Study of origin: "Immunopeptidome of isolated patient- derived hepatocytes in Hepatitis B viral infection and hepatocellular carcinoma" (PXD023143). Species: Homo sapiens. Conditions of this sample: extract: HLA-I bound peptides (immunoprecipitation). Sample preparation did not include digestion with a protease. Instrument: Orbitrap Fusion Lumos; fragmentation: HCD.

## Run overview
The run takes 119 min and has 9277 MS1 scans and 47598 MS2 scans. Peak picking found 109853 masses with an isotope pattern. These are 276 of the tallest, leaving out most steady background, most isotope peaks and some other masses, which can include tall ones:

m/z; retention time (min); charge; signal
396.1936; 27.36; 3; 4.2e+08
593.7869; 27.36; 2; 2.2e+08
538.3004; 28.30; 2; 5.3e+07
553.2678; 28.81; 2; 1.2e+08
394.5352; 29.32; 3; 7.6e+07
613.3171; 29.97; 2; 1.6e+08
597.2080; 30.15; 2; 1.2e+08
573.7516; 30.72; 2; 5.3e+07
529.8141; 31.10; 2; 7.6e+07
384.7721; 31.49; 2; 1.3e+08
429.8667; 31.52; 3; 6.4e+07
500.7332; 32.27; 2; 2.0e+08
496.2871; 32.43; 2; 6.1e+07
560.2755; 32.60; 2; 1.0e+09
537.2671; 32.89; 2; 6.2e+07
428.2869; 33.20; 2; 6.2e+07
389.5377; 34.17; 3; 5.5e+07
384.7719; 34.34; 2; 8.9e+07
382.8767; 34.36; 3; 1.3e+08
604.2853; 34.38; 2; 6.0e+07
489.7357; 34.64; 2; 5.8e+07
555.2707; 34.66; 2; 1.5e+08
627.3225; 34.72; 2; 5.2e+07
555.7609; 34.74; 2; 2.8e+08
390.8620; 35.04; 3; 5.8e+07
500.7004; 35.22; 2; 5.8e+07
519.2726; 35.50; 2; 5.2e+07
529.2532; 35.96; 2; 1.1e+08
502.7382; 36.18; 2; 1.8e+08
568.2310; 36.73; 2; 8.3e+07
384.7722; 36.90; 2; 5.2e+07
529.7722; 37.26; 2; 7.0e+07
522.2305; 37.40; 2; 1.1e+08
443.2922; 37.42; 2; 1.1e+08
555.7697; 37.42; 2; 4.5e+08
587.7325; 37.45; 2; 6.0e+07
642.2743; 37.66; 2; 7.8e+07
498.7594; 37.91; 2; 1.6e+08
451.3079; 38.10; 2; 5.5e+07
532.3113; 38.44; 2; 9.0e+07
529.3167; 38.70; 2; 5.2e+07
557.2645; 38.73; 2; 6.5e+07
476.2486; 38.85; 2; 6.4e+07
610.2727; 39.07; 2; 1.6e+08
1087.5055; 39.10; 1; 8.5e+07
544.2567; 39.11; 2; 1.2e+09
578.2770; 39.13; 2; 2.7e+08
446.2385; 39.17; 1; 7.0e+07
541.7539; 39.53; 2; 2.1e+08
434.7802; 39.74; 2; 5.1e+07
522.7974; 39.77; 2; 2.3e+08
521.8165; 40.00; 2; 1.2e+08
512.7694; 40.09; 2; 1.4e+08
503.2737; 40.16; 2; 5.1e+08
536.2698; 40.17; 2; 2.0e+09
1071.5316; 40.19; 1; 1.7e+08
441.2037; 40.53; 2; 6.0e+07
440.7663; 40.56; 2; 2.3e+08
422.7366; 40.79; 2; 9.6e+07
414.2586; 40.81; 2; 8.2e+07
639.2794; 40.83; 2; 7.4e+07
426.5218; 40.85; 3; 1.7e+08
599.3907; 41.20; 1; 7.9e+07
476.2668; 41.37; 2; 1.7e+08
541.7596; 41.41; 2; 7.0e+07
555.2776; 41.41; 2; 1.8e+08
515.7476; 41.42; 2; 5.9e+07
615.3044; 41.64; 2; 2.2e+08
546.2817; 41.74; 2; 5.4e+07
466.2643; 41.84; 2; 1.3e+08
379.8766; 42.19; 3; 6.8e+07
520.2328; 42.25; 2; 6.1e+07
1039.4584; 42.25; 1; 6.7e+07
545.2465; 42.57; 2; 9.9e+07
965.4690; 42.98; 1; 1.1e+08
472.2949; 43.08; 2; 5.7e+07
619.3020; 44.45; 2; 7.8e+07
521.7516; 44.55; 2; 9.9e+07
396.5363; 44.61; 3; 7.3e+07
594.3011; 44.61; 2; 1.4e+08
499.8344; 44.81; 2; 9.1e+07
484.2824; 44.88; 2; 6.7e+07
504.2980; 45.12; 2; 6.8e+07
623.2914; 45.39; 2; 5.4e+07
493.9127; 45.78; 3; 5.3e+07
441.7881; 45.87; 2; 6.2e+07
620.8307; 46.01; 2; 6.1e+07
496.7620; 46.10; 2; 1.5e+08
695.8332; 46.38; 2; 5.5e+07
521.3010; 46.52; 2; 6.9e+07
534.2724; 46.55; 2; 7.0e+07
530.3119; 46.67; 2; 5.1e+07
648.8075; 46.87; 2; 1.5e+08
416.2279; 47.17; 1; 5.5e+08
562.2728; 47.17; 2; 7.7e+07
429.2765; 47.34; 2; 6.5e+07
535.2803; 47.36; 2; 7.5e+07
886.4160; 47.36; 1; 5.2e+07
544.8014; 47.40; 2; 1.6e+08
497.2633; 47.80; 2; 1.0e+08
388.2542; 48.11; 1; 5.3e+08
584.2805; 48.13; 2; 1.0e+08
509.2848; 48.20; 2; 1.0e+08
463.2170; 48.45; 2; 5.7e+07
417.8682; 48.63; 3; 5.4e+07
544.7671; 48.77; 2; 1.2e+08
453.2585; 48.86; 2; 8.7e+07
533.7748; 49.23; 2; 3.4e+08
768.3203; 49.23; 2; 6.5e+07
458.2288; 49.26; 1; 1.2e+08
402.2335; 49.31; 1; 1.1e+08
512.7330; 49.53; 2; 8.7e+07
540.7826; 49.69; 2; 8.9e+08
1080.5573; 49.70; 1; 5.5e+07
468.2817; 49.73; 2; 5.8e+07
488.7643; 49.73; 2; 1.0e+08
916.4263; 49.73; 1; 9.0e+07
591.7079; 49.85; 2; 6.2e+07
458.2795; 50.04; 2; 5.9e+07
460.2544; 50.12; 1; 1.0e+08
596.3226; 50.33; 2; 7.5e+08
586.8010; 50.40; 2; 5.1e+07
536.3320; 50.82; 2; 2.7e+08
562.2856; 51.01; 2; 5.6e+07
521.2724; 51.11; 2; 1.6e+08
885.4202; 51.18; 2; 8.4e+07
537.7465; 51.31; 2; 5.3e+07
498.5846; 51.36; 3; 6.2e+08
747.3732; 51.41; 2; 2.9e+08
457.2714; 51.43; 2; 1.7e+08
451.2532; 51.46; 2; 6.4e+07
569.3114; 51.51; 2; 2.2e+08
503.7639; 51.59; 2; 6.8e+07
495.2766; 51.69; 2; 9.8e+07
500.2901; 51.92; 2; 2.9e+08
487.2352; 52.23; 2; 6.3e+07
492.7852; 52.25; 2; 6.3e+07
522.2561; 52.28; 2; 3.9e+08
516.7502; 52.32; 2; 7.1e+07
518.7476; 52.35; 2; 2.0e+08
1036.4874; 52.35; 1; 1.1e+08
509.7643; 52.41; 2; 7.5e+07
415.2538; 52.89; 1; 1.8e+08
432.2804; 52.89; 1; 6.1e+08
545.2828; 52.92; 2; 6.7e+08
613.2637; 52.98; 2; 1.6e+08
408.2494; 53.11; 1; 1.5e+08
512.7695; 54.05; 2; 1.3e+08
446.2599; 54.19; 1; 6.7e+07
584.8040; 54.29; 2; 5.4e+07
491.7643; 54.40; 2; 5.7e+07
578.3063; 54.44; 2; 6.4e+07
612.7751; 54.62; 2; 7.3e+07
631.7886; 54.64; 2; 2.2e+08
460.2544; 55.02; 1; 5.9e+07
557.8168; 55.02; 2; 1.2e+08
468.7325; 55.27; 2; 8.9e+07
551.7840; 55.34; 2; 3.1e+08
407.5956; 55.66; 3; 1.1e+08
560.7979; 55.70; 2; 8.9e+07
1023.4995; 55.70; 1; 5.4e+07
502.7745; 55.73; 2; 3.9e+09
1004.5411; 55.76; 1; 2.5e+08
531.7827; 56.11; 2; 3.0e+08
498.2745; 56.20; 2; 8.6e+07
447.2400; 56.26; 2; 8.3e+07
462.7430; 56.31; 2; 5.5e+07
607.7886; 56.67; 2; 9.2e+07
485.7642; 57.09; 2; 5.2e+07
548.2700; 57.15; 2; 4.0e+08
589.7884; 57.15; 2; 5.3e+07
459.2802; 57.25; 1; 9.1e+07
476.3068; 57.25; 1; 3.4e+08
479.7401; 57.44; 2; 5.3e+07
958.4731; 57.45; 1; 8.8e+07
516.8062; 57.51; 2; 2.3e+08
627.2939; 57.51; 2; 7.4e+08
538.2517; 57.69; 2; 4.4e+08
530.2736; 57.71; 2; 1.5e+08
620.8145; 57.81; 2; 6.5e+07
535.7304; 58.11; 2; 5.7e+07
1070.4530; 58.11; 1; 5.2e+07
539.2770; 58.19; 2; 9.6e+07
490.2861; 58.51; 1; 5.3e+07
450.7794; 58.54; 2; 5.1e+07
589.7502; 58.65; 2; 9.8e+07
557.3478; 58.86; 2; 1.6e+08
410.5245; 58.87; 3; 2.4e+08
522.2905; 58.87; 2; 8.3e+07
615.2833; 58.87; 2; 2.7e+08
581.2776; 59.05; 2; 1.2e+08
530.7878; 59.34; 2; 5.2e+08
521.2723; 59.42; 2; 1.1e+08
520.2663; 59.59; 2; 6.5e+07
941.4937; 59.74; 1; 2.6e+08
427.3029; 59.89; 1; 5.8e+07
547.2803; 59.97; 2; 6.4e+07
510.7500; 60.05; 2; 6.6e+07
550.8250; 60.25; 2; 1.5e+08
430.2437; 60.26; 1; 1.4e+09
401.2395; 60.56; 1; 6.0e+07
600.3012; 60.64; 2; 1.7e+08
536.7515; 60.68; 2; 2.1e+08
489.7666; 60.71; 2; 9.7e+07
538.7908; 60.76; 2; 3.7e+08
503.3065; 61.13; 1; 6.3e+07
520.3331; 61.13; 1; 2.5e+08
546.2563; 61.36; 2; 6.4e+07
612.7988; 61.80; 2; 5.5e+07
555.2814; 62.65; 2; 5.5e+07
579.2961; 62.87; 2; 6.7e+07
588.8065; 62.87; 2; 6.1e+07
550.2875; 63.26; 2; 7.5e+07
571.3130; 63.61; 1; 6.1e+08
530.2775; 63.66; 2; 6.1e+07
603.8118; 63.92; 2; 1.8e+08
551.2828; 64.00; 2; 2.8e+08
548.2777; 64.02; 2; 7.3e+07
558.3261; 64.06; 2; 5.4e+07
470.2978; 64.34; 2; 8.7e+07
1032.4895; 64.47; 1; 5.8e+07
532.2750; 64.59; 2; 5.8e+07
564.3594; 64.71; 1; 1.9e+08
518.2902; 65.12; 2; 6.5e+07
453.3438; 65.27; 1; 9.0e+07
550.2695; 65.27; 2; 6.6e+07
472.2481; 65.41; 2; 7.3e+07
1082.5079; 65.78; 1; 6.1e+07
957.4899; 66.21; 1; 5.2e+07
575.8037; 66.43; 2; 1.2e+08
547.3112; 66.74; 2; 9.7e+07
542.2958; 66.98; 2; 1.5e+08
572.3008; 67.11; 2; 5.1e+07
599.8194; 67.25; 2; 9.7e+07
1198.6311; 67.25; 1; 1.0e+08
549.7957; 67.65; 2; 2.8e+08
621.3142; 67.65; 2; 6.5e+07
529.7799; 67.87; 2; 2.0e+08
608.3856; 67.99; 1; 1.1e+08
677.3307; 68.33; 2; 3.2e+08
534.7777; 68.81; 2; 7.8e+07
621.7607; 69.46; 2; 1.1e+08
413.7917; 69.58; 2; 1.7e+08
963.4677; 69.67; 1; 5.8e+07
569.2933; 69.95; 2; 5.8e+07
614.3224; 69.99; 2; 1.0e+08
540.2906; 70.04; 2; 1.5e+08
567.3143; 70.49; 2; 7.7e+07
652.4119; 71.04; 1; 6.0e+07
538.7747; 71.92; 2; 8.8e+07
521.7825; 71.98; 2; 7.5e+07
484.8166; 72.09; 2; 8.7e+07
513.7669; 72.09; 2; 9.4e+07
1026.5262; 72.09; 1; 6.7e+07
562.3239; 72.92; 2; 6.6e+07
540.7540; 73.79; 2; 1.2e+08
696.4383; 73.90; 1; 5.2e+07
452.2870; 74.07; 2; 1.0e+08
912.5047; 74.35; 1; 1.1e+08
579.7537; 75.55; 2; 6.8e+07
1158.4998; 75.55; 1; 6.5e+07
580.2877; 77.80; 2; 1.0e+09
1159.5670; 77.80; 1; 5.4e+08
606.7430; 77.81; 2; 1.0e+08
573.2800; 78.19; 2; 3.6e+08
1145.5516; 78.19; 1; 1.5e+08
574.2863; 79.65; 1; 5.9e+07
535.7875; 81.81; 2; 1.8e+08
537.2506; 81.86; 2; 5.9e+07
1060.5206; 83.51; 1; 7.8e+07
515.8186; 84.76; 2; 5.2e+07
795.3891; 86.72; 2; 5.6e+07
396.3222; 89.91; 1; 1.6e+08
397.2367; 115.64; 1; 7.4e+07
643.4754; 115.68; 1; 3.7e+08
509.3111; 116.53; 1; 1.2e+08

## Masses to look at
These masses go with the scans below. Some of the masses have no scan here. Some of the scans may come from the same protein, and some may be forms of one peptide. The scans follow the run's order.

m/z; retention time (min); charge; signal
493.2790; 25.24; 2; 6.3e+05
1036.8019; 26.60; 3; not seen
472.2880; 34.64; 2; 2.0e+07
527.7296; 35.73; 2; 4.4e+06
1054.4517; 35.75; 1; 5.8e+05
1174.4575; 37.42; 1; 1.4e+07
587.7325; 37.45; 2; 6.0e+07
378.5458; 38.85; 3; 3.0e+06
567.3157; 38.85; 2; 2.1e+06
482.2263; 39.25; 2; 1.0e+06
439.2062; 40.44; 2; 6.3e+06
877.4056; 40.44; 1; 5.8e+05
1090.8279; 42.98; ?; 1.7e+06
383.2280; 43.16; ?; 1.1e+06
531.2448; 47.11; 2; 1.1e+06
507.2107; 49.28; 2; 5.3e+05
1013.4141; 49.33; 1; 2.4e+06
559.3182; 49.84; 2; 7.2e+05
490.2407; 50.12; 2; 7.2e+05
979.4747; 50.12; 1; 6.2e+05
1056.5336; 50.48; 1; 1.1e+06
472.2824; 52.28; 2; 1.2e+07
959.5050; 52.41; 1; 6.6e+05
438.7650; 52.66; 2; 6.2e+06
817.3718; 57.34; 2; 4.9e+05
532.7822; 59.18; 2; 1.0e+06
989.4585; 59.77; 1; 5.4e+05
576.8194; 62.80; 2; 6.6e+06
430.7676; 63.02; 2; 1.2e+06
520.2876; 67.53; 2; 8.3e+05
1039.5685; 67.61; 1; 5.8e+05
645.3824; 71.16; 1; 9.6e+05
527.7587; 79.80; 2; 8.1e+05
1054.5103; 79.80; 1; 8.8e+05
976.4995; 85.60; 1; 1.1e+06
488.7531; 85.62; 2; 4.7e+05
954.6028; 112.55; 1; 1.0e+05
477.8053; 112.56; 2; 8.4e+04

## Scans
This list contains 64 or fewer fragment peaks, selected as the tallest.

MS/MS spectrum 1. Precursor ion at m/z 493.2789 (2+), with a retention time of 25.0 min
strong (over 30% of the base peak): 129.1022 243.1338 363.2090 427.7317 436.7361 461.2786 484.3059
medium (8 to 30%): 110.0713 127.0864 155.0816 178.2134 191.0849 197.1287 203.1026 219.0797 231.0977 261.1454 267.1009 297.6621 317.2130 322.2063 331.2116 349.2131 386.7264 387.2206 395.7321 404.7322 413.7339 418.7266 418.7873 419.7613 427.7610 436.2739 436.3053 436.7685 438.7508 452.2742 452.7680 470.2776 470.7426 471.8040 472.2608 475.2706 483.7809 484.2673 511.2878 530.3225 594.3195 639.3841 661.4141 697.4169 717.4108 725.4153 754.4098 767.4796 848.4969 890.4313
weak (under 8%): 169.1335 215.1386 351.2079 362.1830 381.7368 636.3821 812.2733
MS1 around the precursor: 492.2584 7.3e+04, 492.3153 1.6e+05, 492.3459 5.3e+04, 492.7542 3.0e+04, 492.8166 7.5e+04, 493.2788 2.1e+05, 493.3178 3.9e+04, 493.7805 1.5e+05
Suggested sequence: M(ox)AKKHLEI [highly likely, 95%]
Matched peaks: 110.0713: immonium H, 155.0816: b2-CH4SO, 191.0849: a2, 219.0797: b2, 243.1338: y2-H2O, 261.1454: y2, 297.6621: b5-H2O^2, 363.2090: b6^2, 418.7266: b7-H2O^2, 419.7613: y7^2, 427.7317: b7^2, 461.2786: precursor-CH4SO^2, 475.2706: b4, 511.2878: y4, 594.3195: b5-H2O, 639.3841: y5, 661.4141: b6-CH4SO, 697.4169: a6, 725.4153: b6, 767.4796: y6

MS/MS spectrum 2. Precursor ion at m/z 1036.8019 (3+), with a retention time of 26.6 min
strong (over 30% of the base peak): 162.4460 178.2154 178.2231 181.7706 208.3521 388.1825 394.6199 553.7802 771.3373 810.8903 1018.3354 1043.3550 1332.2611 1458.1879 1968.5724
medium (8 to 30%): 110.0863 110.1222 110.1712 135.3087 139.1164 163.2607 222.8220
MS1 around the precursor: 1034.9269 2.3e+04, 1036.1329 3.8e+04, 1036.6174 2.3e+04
Suggested sequence: not identified

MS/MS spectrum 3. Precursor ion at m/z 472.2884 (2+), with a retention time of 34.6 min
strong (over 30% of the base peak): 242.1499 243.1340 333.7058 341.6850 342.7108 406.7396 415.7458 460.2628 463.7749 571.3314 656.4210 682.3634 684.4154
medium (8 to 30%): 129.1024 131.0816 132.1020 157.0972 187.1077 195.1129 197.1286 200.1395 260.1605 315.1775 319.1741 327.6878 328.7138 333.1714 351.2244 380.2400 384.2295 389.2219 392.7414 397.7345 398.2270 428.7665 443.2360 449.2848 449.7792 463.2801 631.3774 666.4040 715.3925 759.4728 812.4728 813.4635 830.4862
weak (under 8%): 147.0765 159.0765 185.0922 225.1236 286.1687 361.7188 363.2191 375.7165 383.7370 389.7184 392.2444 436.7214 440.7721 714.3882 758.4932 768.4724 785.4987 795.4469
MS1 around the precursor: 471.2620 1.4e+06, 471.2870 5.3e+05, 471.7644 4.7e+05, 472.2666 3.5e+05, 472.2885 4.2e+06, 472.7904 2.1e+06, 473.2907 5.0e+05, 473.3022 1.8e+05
Suggested sequence: SARQKLQL [almost certain, 99%]
Matched peaks: 131.0816: a2, 132.1020: y1, 159.0765: b2, 242.1499: y2-H2O, 243.1340: y2-NH3, 260.1605: y2, 286.1687: b5^2, 315.1775: b3, 333.7058: b6-H2O^2, 342.7108: b6^2, 397.7345: b7-H2O^2, 398.2270: b7-NH3^2, 406.7396: b7^2, 443.2360: b4, 463.2801: precursor-H2O^2, 463.7749: precursor-NH3^2, 571.3314: b5, 656.4210: a6, 666.4040: b6-H2O, 684.4154: b6, 768.4724: y6-NH3, 785.4987: y6, 795.4469: b7-NH3, 812.4728: b7

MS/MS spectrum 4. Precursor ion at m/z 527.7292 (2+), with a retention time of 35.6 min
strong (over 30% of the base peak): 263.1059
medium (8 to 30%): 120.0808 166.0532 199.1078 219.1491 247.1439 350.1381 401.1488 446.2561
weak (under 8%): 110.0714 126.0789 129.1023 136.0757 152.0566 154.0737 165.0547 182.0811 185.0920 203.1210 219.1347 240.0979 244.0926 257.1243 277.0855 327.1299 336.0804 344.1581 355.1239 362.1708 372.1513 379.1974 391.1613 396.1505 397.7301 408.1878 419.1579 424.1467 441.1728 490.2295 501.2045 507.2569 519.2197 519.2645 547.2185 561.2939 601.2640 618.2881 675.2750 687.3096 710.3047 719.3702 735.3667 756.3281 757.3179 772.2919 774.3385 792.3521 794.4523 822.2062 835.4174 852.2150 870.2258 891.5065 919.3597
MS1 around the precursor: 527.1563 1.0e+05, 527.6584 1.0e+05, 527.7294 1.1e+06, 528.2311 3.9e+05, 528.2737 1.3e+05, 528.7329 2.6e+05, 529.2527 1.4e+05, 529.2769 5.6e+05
Suggested sequence: VFDQQSSPM(ox) [almost certain, 99%]
Matched peaks: 120.0808: immonium F, 166.0532: y1, 185.0920: internal-SP, 199.1078: y2-CH4SO, 219.1491: a2, 244.0926: internal-DQ, 247.1439: b2, 257.1243: internal-QQ, 263.1059: y2, 344.1581: b3-H2O, 350.1381: y3, 362.1708: b3, 372.1513: internal-DQQ, 391.1613: internal-FDQ, 419.1579: y4-H2O, 490.2295: b4, 519.2197: precursor-NH3^2, 547.2185: y5-H2O, 601.2640: b5-NH3, 618.2881: b5, 675.2750: y6-H2O, 687.3096: b6-H2O, 774.3385: b7-H2O, 792.3521: b7

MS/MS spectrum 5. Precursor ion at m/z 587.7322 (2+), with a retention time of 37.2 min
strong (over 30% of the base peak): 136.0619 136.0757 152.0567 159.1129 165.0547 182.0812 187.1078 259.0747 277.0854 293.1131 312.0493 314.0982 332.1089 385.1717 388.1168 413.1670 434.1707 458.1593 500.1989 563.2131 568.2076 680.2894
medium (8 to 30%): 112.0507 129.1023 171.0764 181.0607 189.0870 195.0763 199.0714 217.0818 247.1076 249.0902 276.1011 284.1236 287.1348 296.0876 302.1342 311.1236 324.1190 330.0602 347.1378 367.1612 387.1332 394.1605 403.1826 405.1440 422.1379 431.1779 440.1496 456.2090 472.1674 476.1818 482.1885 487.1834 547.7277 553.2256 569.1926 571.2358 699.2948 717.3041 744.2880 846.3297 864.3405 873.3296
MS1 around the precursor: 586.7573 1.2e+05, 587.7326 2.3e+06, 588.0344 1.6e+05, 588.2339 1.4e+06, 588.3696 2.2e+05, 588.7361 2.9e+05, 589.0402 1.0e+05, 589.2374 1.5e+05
Suggested sequence: ESDVSAQM(ox)EY [almost certain, 99%]
Matched peaks: 136.0757: immonium Y, 159.1129: internal-VS-CO, 182.0812: y1, 187.1078: internal-VS, 189.0870: a2, 199.0714: b2-H2O, 217.0818: b2, 249.0902: internal-M(ox)E-CO, 259.0747: internal-M(ox)E-H2O, 276.1011: internal-QM(ox), 277.0854: internal-M(ox)E, 284.1236: internal-SDV-H2O, 287.1348: internal-SAQ, 293.1131: y2-H2O, 302.1342: internal-SDV, 311.1236: y2, 314.0982: b3-H2O, 332.1089: b3, 347.1378: internal-AQM(ox), 387.1332: internal-QM(ox)E-H2O, 394.1605: y3-CH4SO, 403.1826: a4, 405.1440: internal-QM(ox)E, 413.1670: b4-H2O, 431.1779: b4, 434.1707: internal-SAQM(ox), 440.1496: y3-H2O, 458.1593: y3, 476.1818: internal-AQM(ox)E, 500.1989: b5-H2O, 568.2076: y4-H2O, 569.1926: y4-NH3, 571.2358: b6-H2O, 680.2894: y6-CH4SO, 699.2948: b7-H2O, 717.3041: b7, 744.2880: y6, 846.3297: b8-H2O, 864.3405: b8

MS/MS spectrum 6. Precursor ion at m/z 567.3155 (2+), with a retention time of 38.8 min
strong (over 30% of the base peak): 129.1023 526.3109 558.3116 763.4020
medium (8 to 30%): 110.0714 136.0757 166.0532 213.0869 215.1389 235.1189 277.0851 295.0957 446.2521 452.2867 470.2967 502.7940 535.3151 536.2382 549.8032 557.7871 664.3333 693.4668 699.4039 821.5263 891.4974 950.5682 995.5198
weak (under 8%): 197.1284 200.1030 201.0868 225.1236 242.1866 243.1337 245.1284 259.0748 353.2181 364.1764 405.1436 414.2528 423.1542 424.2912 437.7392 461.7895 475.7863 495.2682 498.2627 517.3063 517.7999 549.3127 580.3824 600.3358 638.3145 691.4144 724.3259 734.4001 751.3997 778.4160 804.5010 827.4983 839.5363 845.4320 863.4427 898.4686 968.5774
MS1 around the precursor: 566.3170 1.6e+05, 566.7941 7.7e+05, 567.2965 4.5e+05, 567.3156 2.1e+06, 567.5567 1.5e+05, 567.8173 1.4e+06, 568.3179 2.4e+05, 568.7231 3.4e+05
Suggested sequence: ELKVKLQEM(ox) [almost certain, 99%]
Matched peaks: 166.0532: y1, 215.1389: a2, 225.1236: b2-H2O, 242.1866: internal-LK, 243.1337: b2, 277.0851: y2-H2O, 295.0957: y2, 353.2181: b3-H2O, 405.1436: y3-H2O, 414.2528: y7-CH4SO^2, 423.1542: y3, 437.7392: y7-NH3^2, 446.2521: y7^2, 452.2867: b4-H2O, 470.2967: b4, 475.7863: b8-H2O^2, 502.7940: y8^2, 535.3151: precursor-CH4SO^2, 536.2382: y4, 558.3116: precursor-H2O^2, 580.3824: b5-H2O, 600.3358: y5-CH4SO, 664.3333: y5, 693.4668: b6-H2O, 699.4039: y6-CH4SO, 763.4020: y6, 821.5263: b7-H2O, 827.4983: y7-CH4SO, 839.5363: b7, 891.4974: y7, 950.5682: b8-H2O, 968.5774: b8

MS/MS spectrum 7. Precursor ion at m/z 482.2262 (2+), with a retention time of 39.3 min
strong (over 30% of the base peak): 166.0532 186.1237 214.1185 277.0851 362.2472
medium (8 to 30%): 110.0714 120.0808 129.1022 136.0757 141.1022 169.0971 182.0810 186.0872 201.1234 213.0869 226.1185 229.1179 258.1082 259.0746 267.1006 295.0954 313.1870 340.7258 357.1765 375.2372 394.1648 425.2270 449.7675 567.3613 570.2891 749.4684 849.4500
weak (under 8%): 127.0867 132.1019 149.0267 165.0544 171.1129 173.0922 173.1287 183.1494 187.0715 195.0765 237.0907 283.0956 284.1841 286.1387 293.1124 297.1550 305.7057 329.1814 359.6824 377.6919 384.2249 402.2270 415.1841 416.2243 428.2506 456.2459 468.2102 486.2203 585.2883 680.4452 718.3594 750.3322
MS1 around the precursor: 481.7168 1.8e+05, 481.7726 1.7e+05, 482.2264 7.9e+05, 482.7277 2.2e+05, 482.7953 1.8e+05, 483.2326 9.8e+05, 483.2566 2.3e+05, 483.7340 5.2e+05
Suggested sequence: NVVAGEVEM(ox) [almost certain, 99%]
Matched peaks: 166.0532: y1, 186.1237: a2, 214.1185: b2, 258.1082: internal-AGE, 277.0851: y2-H2O, 286.1387: internal-GEV, 295.0954: y2, 313.1870: b3, 357.1765: internal-VAGE, 384.2249: b4, 394.1648: y3, 415.1841: internal-GEVE, 570.2891: b6, 750.3322: y7

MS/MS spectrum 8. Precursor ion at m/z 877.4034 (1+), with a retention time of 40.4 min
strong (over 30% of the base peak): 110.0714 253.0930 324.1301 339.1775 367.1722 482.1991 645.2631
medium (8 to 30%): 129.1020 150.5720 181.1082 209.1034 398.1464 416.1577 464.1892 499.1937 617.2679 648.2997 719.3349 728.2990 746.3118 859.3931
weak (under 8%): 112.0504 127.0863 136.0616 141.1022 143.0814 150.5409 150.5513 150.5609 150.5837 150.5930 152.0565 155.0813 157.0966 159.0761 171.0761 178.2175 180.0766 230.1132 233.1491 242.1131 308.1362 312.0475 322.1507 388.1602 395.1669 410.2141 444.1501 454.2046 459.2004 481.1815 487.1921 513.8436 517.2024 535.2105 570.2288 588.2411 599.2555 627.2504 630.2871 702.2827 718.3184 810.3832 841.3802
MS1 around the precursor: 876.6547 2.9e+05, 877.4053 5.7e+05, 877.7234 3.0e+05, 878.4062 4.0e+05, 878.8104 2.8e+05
Suggested sequence: SAAHDYTL [almost certain, 99%]
Matched peaks: 110.0714: immonium H, 143.0814: internal-AA, 159.0761: b2, 181.1082: internal-AH-CO, 209.1034: internal-AH, 230.1132: b3, 233.1491: y2, 253.0930: internal-HD, 324.1301: internal-AHD, 339.1775: a4, 367.1722: b4, 395.1669: internal-AAHD, 416.1577: internal-HDY, 454.2046: a5, 464.1892: b5-H2O, 482.1991: b5, 487.1921: internal-AHDY, 517.2024: internal-HDYT, 617.2679: a6, 627.2504: b6-H2O, 630.2871: y5-H2O, 645.2631: b6, 648.2997: y5, 718.3184: a7, 719.3349: y6, 728.2990: b7-H2O, 746.3118: b7, 859.3931: precursor-H2O

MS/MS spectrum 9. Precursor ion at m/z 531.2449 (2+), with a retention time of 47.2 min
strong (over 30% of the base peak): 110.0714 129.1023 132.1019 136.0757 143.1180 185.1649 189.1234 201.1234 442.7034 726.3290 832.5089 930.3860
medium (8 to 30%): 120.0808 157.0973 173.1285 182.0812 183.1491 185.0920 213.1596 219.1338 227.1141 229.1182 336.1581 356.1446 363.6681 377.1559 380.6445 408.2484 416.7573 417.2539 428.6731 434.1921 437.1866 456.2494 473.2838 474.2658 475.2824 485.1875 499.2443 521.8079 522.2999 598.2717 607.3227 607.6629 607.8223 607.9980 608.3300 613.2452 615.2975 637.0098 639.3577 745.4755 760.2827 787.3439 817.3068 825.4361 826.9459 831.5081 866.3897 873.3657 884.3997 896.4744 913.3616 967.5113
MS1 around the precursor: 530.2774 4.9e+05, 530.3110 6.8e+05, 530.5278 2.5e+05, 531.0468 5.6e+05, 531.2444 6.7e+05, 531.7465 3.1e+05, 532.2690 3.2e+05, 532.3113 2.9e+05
Suggested sequence: PEEEQM(ox)GLL [highly likely, 85%]
Matched peaks: 132.1019: y1, 356.1446: b3, 485.1875: b4, 499.2443: precursor-CH4SO^2, 613.2452: b5, 760.2827: b6, 817.3068: b7, 866.3897: b8-CH4SO, 913.3616: b8-NH3, 930.3860: b8

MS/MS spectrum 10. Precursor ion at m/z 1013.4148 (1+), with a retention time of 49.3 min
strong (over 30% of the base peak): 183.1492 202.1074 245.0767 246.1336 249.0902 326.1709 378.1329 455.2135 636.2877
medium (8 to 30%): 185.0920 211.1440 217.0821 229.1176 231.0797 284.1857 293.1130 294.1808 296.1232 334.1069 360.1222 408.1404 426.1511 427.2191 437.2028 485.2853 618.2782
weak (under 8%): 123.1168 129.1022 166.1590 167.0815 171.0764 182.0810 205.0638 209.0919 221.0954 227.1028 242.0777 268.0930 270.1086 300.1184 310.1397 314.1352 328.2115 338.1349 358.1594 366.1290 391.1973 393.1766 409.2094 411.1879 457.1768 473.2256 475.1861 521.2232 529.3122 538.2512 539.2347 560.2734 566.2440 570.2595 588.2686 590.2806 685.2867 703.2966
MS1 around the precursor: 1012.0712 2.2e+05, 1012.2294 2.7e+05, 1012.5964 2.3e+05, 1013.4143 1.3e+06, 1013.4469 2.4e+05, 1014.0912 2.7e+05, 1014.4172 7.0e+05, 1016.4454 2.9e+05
Suggested sequence: M(ox)TEPIDEY [almost certain, 99%]
Matched peaks: 182.0810: y1, 185.0920: b2-CH4SO, 221.0954: a2, 249.0902: b2, 293.1130: y2-H2O, 314.1352: b3-CH4SO, 326.1709: internal-PID, 358.1594: internal-IDE, 378.1329: b3, 408.1404: y3-H2O, 411.1879: b4-CH4SO, 426.1511: y3, 455.2135: internal-EPID, 457.1768: b4-H2O, 475.1861: b4, 521.2232: y4-H2O, 539.2347: y4, 560.2734: a5, 570.2595: b5-H2O, 588.2686: b5, 618.2782: y5-H2O, 636.2877: y5, 685.2867: b6-H2O, 703.2966: b6

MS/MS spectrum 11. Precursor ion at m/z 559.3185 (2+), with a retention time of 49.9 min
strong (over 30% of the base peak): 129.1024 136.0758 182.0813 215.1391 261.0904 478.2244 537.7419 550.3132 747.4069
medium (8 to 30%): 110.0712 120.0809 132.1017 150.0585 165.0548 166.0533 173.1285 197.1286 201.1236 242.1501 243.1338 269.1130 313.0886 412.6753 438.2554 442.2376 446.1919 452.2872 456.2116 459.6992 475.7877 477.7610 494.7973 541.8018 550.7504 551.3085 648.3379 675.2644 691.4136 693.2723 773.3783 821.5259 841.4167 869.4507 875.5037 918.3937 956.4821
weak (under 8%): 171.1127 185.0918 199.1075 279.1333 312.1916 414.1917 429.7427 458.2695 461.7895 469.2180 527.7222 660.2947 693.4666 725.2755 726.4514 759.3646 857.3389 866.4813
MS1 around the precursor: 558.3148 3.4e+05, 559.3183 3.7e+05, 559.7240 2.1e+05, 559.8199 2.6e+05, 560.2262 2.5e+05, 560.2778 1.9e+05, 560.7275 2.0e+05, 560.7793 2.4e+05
Relative to scan 6, the neutral mass is about 15.99 Da lighter. Shared peaks include scan 6's b2. Moved by the same mass, divided by the ion's charge: that scan's y1 to 150.0585, y5 to 648.3379, y6 to 747.4069, y7 to 875.5037, y7^2 to 438.2554.
Suggested sequence: ELKVKLQEM [almost certain, 99%]
Matched peaks: 150.0585: y1, 215.1391: a2, 243.1338: b2, 261.0904: y2-H2O, 429.7427: y7-NH3^2, 438.2554: y7^2, 452.2872: b4-H2O, 475.7877: b8-H2O^2, 494.7973: y8^2, 550.3132: precursor-H2O^2, 648.3379: y5, 693.4666: b6-H2O, 747.4069: y6, 821.5259: b7-H2O, 875.5037: y7

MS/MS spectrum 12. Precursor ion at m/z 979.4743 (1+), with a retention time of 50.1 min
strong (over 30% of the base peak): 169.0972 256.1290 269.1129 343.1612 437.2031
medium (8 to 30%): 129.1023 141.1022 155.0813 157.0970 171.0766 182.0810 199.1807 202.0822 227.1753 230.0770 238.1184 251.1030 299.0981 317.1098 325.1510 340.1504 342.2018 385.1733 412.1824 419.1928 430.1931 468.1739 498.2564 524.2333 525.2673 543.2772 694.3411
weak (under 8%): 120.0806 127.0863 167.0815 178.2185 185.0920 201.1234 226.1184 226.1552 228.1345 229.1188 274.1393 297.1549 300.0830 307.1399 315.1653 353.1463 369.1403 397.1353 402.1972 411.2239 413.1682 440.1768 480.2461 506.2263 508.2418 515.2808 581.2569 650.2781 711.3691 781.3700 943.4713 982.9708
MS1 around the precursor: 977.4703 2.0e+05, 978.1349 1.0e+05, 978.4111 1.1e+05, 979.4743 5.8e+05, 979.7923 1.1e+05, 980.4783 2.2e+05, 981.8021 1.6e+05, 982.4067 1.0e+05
Suggested sequence: ILDNSPASY [almost certain, 99%]
Matched peaks: 182.0810: y1, 199.1807: a2, 227.1753: b2, 238.1184: internal-SPA-H2O, 251.1030: y2-H2O, 256.1290: internal-SPA, 269.1129: y2, 299.0981: internal-DNS-H2O, 317.1098: internal-DNS, 340.1504: y3, 342.2018: b3, 343.1612: internal-LDN, 419.1928: y4-H2O, 430.1931: internal-LDNS, 437.2031: y4, 506.2263: y5-H2O, 515.2808: a5, 524.2333: y5, 525.2673: b5-H2O, 543.2772: b5, 694.3411: b7-NH3, 711.3691: b7, 781.3700: b8-NH3

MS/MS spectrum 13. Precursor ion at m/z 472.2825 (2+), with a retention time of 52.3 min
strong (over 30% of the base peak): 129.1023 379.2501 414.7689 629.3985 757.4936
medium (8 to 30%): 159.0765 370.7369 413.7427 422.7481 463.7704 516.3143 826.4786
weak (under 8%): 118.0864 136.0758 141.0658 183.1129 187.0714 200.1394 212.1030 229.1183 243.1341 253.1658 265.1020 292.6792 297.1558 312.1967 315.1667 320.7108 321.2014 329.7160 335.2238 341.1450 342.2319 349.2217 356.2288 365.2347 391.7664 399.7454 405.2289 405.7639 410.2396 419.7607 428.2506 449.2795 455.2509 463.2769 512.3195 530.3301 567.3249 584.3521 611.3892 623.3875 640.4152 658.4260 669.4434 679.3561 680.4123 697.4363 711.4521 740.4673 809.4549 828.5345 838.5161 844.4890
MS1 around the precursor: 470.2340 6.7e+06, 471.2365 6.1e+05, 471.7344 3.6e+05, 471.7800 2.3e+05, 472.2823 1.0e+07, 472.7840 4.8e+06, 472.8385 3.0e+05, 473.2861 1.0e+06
Suggested sequence: DAKLRLEV [almost certain, 99%]
Matched peaks: 118.0864: y1, 159.0765: a2, 187.0714: b2, 200.1394: internal-AK, 229.1183: y2-H2O, 243.1341: internal-LE, 292.6792: b5^2, 297.1558: b3-H2O, 315.1667: b3, 349.2217: b6^2, 370.7369: y6-NH3^2, 379.2501: y6^2, 405.2289: b7-NH3^2, 405.7639: y7-H2O^2, 410.2396: b4-H2O, 413.7427: b7^2, 414.7689: y7^2, 428.2506: b4, 463.2769: precursor-H2O^2, 463.7704: precursor-NH3^2, 512.3195: internal-LRLE, 516.3143: y4, 567.3249: b5-NH3, 584.3521: b5, 611.3892: y5-H2O, 629.3985: y5, 669.4434: a6, 680.4123: b6-NH3, 697.4363: b6, 740.4673: y6-NH3, 757.4936: y6, 809.4549: b7-NH3, 826.4786: b7, 828.5345: y7

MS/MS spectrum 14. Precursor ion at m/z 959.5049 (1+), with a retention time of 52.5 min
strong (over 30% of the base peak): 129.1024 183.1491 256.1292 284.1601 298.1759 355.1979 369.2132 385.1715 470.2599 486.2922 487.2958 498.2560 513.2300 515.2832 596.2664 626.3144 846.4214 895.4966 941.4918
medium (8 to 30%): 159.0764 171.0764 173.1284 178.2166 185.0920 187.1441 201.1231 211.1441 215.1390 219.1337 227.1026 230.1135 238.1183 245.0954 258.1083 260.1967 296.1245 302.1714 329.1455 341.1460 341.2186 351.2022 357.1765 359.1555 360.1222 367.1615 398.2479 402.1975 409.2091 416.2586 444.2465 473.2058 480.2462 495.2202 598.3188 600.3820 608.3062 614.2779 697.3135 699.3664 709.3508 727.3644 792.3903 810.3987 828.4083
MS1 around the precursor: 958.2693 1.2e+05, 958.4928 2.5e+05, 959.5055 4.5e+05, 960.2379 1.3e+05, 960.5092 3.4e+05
Suggested sequence: LPSAEQTTL [almost certain, 99%]
Matched peaks: 183.1491: a2, 211.1441: b2, 215.1390: y2-H2O, 238.1183: internal-PSA-H2O, 256.1292: internal-PSA, 298.1759: b3, 329.1455: internal-AEQ, 341.1460: internal-EQT-H2O, 341.2186: a4, 351.2022: b4-H2O, 359.1555: internal-EQT, 369.2132: b4, 385.1715: internal-PSAE, 444.2465: y4-H2O, 470.2599: a5, 480.2462: b5-H2O, 498.2560: b5, 513.2300: internal-PSAEQ, 598.3188: a6, 608.3062: b6-H2O, 614.2779: internal-PSAEQT, 626.3144: b6, 699.3664: a7, 709.3508: b7-H2O, 727.3644: b7, 810.3987: b8-H2O, 828.4083: b8, 846.4214: y8, 941.4918: precursor-H2O

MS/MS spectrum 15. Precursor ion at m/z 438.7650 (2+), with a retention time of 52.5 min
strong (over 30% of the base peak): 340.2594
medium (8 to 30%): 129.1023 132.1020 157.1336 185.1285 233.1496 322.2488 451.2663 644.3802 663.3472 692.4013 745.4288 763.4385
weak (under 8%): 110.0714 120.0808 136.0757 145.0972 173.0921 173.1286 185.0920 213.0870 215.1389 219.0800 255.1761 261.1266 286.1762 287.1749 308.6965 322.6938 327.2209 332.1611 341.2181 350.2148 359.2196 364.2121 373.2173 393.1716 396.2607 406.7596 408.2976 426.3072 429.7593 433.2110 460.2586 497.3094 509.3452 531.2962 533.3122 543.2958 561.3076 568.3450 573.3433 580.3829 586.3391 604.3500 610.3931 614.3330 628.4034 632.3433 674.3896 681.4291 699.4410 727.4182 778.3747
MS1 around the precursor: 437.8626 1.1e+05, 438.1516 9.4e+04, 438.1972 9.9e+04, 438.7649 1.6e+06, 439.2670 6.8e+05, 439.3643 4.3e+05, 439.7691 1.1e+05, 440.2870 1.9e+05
Suggested sequence: LAKLM(ox)ATL [almost certain, 99%]
Matched peaks: 132.1020: y1, 157.1336: a2, 185.1285: b2, 215.1389: y2-H2O, 233.1496: y2, 286.1762: y3-H2O, 287.1749: b5^2, 322.6938: b6^2, 332.1611: internal-LM(ox)A, 364.2121: b7-H2O^2, 373.2173: b7^2, 408.2976: b4-H2O, 426.3072: b4, 429.7593: precursor-H2O^2, 433.2110: y4-H2O, 460.2586: internal-AKLM(ox), 509.3452: b5-CH4SO, 573.3433: b5, 580.3829: b6-CH4SO, 628.4034: y6-CH4SO, 644.3802: b6, 674.3896: y6-H2O, 681.4291: b7-CH4SO, 692.4013: y6, 699.4410: y7-CH4SO, 727.4182: b7-H2O, 745.4288: b7, 763.4385: y7

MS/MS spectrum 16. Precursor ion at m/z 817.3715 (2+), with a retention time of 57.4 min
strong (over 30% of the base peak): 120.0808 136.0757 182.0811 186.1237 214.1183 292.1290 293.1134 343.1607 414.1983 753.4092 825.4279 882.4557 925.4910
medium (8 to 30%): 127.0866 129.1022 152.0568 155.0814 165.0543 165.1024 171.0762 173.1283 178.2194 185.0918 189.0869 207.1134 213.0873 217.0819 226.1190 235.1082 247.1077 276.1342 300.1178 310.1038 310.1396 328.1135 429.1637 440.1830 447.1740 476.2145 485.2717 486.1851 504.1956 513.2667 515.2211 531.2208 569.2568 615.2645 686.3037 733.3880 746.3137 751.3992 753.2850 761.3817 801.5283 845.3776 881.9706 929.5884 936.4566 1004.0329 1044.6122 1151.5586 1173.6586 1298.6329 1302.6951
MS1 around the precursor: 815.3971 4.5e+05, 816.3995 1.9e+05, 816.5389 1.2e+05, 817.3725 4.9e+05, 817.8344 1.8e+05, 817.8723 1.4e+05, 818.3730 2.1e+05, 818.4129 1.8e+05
Suggested sequence: NVEAVSQTSSSSFQY [highly likely, 90%]
Matched peaks: 120.0808: immonium F, 136.0757: immonium Y, 182.0811: y1, 186.1237: a2, 214.1183: b2, 292.1290: y2-H2O, 293.1134: y2-NH3, 310.1396: y2, 343.1607: b3, 414.1983: b4, 440.1830: y3-NH3, 485.2717: a5, 513.2667: b5

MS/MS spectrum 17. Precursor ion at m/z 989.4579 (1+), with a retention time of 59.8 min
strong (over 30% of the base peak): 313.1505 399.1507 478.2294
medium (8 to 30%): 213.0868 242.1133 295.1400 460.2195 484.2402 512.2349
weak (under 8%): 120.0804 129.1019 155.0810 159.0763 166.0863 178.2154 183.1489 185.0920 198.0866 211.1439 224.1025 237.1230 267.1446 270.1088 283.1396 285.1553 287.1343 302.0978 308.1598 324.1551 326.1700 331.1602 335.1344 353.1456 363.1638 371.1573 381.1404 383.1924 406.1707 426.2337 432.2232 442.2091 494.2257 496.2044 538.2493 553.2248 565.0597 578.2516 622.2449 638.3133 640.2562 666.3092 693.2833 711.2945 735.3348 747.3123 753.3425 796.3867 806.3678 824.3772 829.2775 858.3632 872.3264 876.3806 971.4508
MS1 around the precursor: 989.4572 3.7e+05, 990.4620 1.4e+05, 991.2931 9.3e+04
Suggested sequence: EGDPLPGSAF [about even, 40%] / EGDPLPGASF [less likely, 35%]
These differ by one swap of neighbours.
Matched peaks under the best match: 120.0804: immonium F, 155.0810: internal-PG, 159.0763: a2, 166.0863: y1, 183.1489: internal-PL-CO, 185.0920: internal-DP-CO, 211.1439: internal-PL, 213.0868: internal-DP, 224.1025: internal-PGS-H2O, 237.1230: y2, 242.1133: internal-PGS, 270.1088: internal-GDP, 302.0978: b3, 313.1505: internal-PGSA, 324.1551: y3, 326.1700: internal-DPL, 363.1638: y4-H2O, 371.1573: a4, 383.1924: internal-GDPL, 399.1507: b4, 460.2195: y5-H2O, 478.2294: y5, 484.2402: a5, 494.2257: b5-H2O, 512.2349: b5, 638.3133: a7, 666.3092: b7, 735.3348: b8-H2O, 753.3425: b8, 796.3867: a9, 806.3678: b9-H2O, 824.3772: b9, 971.4508: precursor-H2O

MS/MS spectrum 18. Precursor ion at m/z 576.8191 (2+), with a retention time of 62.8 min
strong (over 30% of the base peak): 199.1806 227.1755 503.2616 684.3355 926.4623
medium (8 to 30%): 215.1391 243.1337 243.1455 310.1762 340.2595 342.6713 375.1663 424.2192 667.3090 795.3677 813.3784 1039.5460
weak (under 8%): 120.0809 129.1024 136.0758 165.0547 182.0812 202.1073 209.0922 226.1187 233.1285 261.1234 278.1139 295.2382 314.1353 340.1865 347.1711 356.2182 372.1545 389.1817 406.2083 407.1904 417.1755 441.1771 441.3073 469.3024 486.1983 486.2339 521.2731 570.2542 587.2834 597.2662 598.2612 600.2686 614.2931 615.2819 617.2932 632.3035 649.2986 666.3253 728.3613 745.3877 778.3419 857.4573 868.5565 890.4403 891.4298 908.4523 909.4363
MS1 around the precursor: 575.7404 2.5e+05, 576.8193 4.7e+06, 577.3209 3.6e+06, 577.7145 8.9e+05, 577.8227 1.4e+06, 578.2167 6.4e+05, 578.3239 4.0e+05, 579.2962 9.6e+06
Suggested sequence: LLLEPYNKY [almost certain, 99%]
Matched peaks: 136.0758: immonium Y, 182.0812: y1, 199.1806: a2, 215.1391: internal-LE-CO, 227.1755: b2, 233.1285: internal-PY-CO, 243.1337: internal-LE, 243.1455: internal-NK, 261.1234: internal-PY, 278.1139: internal-YN, 310.1762: y2, 340.1865: internal-LEP, 340.2595: b3, 342.6713: y5^2, 356.2182: internal-LLE, 375.1663: internal-PYN, 406.2083: y3-H2O, 407.1904: y6^2, 424.2192: y3, 441.3073: a4, 469.3024: b4, 503.2616: internal-PYNK, 570.2542: y4-NH3, 587.2834: y4, 667.3090: y5-NH3, 684.3355: y5, 795.3677: y6-H2O, 813.3784: y6, 908.4523: y7-H2O, 909.4363: y7-NH3, 926.4623: y7, 1039.5460: y8

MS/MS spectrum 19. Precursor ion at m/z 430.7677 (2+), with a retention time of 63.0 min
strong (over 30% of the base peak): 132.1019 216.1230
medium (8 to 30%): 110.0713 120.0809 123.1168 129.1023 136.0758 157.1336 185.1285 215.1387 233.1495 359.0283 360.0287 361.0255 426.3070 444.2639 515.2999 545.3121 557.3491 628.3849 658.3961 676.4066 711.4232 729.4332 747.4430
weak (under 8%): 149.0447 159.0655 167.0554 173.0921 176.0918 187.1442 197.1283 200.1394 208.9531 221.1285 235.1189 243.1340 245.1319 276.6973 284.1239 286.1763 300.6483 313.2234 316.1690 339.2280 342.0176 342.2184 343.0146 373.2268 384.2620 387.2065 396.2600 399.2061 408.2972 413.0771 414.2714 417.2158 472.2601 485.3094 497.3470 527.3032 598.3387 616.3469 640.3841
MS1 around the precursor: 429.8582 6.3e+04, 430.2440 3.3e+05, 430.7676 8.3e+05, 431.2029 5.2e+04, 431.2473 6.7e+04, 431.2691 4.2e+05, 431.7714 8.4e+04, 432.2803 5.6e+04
Relative to scan 15, this peptide measures about 15.99 Da lighter. Shared peaks include that scan's b2, b4, y1 and y2. Moved by the same mass: scan 15's b5 to 557.3491, b6 to 628.3849, b7 to 729.4332, y6 to 676.4066, y7 to 747.4430.
Suggested sequence: LAKLMATL [almost certain, 99%]
Matched peaks: 132.1019: y1, 157.1336: a2, 185.1285: b2, 215.1387: y2-H2O, 233.1495: y2, 286.1763: y3-H2O, 313.2234: b3, 316.1690: internal-LMA, 373.2268: internal-KLM, 408.2972: b4-H2O, 417.2158: y4-H2O, 426.3070: b4, 444.2639: internal-AKLM, 557.3491: b5, 628.3849: b6, 658.3961: y6-H2O, 676.4066: y6, 711.4232: b7-H2O, 729.4332: b7, 747.4430: y7

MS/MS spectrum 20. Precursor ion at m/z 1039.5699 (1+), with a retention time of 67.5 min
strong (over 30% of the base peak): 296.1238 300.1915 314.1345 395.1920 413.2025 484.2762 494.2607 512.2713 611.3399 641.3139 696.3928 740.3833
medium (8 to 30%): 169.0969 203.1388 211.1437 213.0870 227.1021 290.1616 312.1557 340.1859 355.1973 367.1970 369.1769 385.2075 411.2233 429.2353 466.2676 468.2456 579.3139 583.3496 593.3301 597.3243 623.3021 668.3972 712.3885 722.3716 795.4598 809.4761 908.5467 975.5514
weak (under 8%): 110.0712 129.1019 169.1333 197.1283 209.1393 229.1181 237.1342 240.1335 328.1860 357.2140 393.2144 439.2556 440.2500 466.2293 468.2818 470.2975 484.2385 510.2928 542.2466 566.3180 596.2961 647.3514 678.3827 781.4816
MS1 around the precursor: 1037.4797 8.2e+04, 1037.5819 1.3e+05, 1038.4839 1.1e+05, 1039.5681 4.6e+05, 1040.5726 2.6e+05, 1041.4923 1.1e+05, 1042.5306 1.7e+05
Suggested sequence: VPDTVVEPAL [almost certain, 99%]
Matched peaks: 169.1333: a2, 197.1283: b2, 203.1388: y2, 296.1238: internal-PDT-H2O, 300.1915: y3, 312.1557: b3, 314.1345: internal-PDT, 328.1860: internal-VVE, 385.2075: a4, 411.2233: y4-H2O, 413.2025: b4, 429.2353: y4, 484.2762: a5, 494.2607: b5-H2O, 510.2928: y5-H2O, 512.2713: b5, 593.3301: b6-H2O, 611.3399: b6, 641.3139: internal-PDTVVE, 712.3885: a7, 722.3716: b7-H2O, 740.3833: b7

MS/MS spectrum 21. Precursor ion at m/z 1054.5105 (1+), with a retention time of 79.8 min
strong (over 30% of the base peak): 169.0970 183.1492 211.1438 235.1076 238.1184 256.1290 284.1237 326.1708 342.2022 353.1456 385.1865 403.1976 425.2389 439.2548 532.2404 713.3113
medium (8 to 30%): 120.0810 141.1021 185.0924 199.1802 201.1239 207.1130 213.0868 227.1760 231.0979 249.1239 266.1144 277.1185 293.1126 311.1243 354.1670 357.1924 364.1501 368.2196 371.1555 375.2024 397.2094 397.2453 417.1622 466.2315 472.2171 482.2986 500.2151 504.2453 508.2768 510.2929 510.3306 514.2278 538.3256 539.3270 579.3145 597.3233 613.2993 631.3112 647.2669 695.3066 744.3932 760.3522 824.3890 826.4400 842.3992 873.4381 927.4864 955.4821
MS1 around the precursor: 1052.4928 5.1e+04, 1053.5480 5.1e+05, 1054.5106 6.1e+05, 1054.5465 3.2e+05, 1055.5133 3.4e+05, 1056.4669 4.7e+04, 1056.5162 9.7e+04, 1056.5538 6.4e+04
Suggested sequence: LLDPASFEY [almost certain, 99%]
Matched peaks: 120.0810: immonium F, 199.1802: a2, 227.1760: b2, 293.1126: y2-H2O, 311.1243: y2, 342.2022: b3, 439.2548: b4, 482.2986: a5, 510.2929: b5, 579.3145: b6-H2O, 597.3233: b6, 695.3066: y6-H2O, 713.3113: y6, 744.3932: b7, 873.4381: b8

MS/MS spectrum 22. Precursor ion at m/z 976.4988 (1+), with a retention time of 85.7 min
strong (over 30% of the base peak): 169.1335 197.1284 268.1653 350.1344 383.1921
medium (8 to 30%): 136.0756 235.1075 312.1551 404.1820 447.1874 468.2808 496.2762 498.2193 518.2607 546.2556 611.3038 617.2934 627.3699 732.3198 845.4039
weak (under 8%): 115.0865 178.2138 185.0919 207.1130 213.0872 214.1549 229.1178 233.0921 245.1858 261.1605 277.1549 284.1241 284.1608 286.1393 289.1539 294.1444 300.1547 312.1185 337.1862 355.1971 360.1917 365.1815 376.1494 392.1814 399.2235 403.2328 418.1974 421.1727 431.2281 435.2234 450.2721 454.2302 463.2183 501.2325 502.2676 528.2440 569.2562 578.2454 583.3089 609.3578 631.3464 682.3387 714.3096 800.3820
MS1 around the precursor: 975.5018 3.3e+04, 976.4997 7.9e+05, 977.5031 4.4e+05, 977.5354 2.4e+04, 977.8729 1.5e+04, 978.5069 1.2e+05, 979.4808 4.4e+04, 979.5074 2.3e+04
Suggested sequence: YADPVADLL [almost certain, 99%]
Matched peaks: 136.0756: immonium Y, 207.1130: a2, 235.1075: b2, 245.1858: y2, 268.1653: internal-PVA, 284.1241: internal-ADP, 286.1393: internal-VAD, 300.1547: internal-ADL, 312.1551: internal-DPV, 350.1344: b3, 383.1921: internal-ADPV, 399.2235: internal-VADL, 447.1874: b4, 496.2762: internal-PVADL, 518.2607: a5, 528.2440: b5-H2O, 546.2556: b5, 609.3578: y6-H2O, 617.2934: b6, 627.3699: y6, 714.3096: b7-H2O, 732.3198: b7, 845.4039: b8

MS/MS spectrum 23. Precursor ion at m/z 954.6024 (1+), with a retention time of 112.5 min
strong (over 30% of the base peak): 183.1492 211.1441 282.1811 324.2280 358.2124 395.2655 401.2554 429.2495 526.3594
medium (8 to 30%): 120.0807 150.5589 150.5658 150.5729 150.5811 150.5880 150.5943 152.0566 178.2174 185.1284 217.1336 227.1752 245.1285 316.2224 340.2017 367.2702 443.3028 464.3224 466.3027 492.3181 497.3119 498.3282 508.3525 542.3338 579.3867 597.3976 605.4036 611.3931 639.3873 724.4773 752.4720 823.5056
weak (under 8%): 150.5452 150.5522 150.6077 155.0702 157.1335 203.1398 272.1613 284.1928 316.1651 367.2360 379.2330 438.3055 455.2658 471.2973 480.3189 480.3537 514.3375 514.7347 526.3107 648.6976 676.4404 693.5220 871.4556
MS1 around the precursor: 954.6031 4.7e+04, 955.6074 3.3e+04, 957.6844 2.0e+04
Suggested sequence: FPLAPLLAL [almost certain, 99%]
Matched peaks: 120.0807: immonium F, 185.1284: y2-H2O, 203.1398: y2, 217.1336: a2, 245.1285: b2, 282.1811: internal-PLA, 316.2224: y3, 324.2280: internal-PLL, 358.2124: b3, 379.2330: internal-PLAP, 395.2655: internal-LAPL, 401.2554: a4, 429.2495: b4, 492.3181: internal-PLAPL, 526.3594: y5, 597.3976: y6, 605.4036: internal-PLAPLL, 611.3931: a6, 639.3873: b6, 724.4773: a7, 752.4720: b7, 823.5056: b8

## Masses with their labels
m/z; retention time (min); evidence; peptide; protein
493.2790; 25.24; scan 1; M(ox)AKKHLEI; HSP90AB1 (or a close relative)
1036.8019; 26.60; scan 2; unassigned; -
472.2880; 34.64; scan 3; SARQKLQL; MYH9
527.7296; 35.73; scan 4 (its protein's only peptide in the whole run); VFDQQSSPM(ox); INPPL1 (rests on one peptide)
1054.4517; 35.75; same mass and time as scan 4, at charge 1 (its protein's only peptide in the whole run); VFDQQSSPM(ox); INPPL1 (rests on one peptide)
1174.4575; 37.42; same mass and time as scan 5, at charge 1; ESDVSAQM(ox)EY; FGB
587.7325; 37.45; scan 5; ESDVSAQM(ox)EY; FGB
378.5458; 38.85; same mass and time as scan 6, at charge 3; ELKVKLQEM(ox); MYH9
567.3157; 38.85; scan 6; ELKVKLQEM(ox); MYH9
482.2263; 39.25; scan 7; NVVAGEVEM(ox); VIL1
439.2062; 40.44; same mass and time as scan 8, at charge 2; SAAHDYTL; PTPN11
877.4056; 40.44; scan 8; SAAHDYTL; PTPN11
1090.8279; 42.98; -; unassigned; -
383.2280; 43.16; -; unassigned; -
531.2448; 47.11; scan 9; PEEEQM(ox)GLL; -
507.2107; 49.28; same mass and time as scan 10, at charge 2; M(ox)TEPIDEY; HSP90AB1 (or a close relative)
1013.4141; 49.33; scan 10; M(ox)TEPIDEY; HSP90AB1 (or a close relative)
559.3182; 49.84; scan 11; ELKVKLQEM; MYH9
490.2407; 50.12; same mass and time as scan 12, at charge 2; ILDNSPASY; CTDSP1 (or a close relative)
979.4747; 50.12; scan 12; ILDNSPASY; CTDSP1 (or a close relative)
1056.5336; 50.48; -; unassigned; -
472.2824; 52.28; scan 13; DAKLRLEV; MYH9 (or a close relative)
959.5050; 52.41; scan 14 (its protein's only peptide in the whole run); LPSAEQTTL; CDK12 (rests on one peptide)
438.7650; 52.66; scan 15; LAKLM(ox)ATL; MYH9
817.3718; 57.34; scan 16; NVEAVSQTSSSSFQY; FGB
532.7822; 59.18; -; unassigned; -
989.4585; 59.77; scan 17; EGDPLPGSAF (only a guess); -
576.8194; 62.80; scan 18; LLLEPYNKY; MYH9
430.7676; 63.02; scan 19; LAKLMATL; MYH9
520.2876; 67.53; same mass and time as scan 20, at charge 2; VPDTVVEPAL; VIL1
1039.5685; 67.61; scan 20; VPDTVVEPAL; VIL1
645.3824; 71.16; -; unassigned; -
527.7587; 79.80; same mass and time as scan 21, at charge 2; LLDPASFEY; TYK2
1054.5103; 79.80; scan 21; LLDPASFEY; TYK2
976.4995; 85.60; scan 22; YADPVADLL; CTDSP1 (or a close relative)
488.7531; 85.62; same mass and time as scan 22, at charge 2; YADPVADLL; CTDSP1 (or a close relative)
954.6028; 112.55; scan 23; FPLAPLLAL; ANO6 (or a close relative)
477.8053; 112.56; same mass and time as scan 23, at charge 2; FPLAPLLAL; ANO6 (or a close relative)

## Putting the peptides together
- Scans 1 and 10: 2 peptides of Heat shock protein HSP 90-beta (HSP90AB1, P08238). These scans cover residues 513-520 and 621-628 of its 724 residues. Each could also come from a close relative.
- Scans 3, 6, 11, 13, 15, 18 and 19: 5 peptides of Myosin-9 (MYH9, P35579). These scans cover residues 292-300, 654-661, 957-964, 1553-1560 and 1789-1797 of its 1960 residues. 1 of the peptides could also come from a close relative.
- Scans 5 and 16: 2 peptides of Fibrinogen beta chain (FGB, P02675). These scans cover residues 133-147 and 213-222 of its 491 residues.
- Scans 7 and 20: 2 peptides of Villin-1 (VIL1, P09327). These scans cover residues 147-155 and 240-249 of its 827 residues.
- Scans 12 and 22: 2 peptides of Carboxy-terminal domain RNA polymerase II polypeptide A small phosphatase 1 (CTDSP1, Q9GZU7). These scans cover residues 158-166 and 204-212 of its 261 residues. Each could also come from a close relative.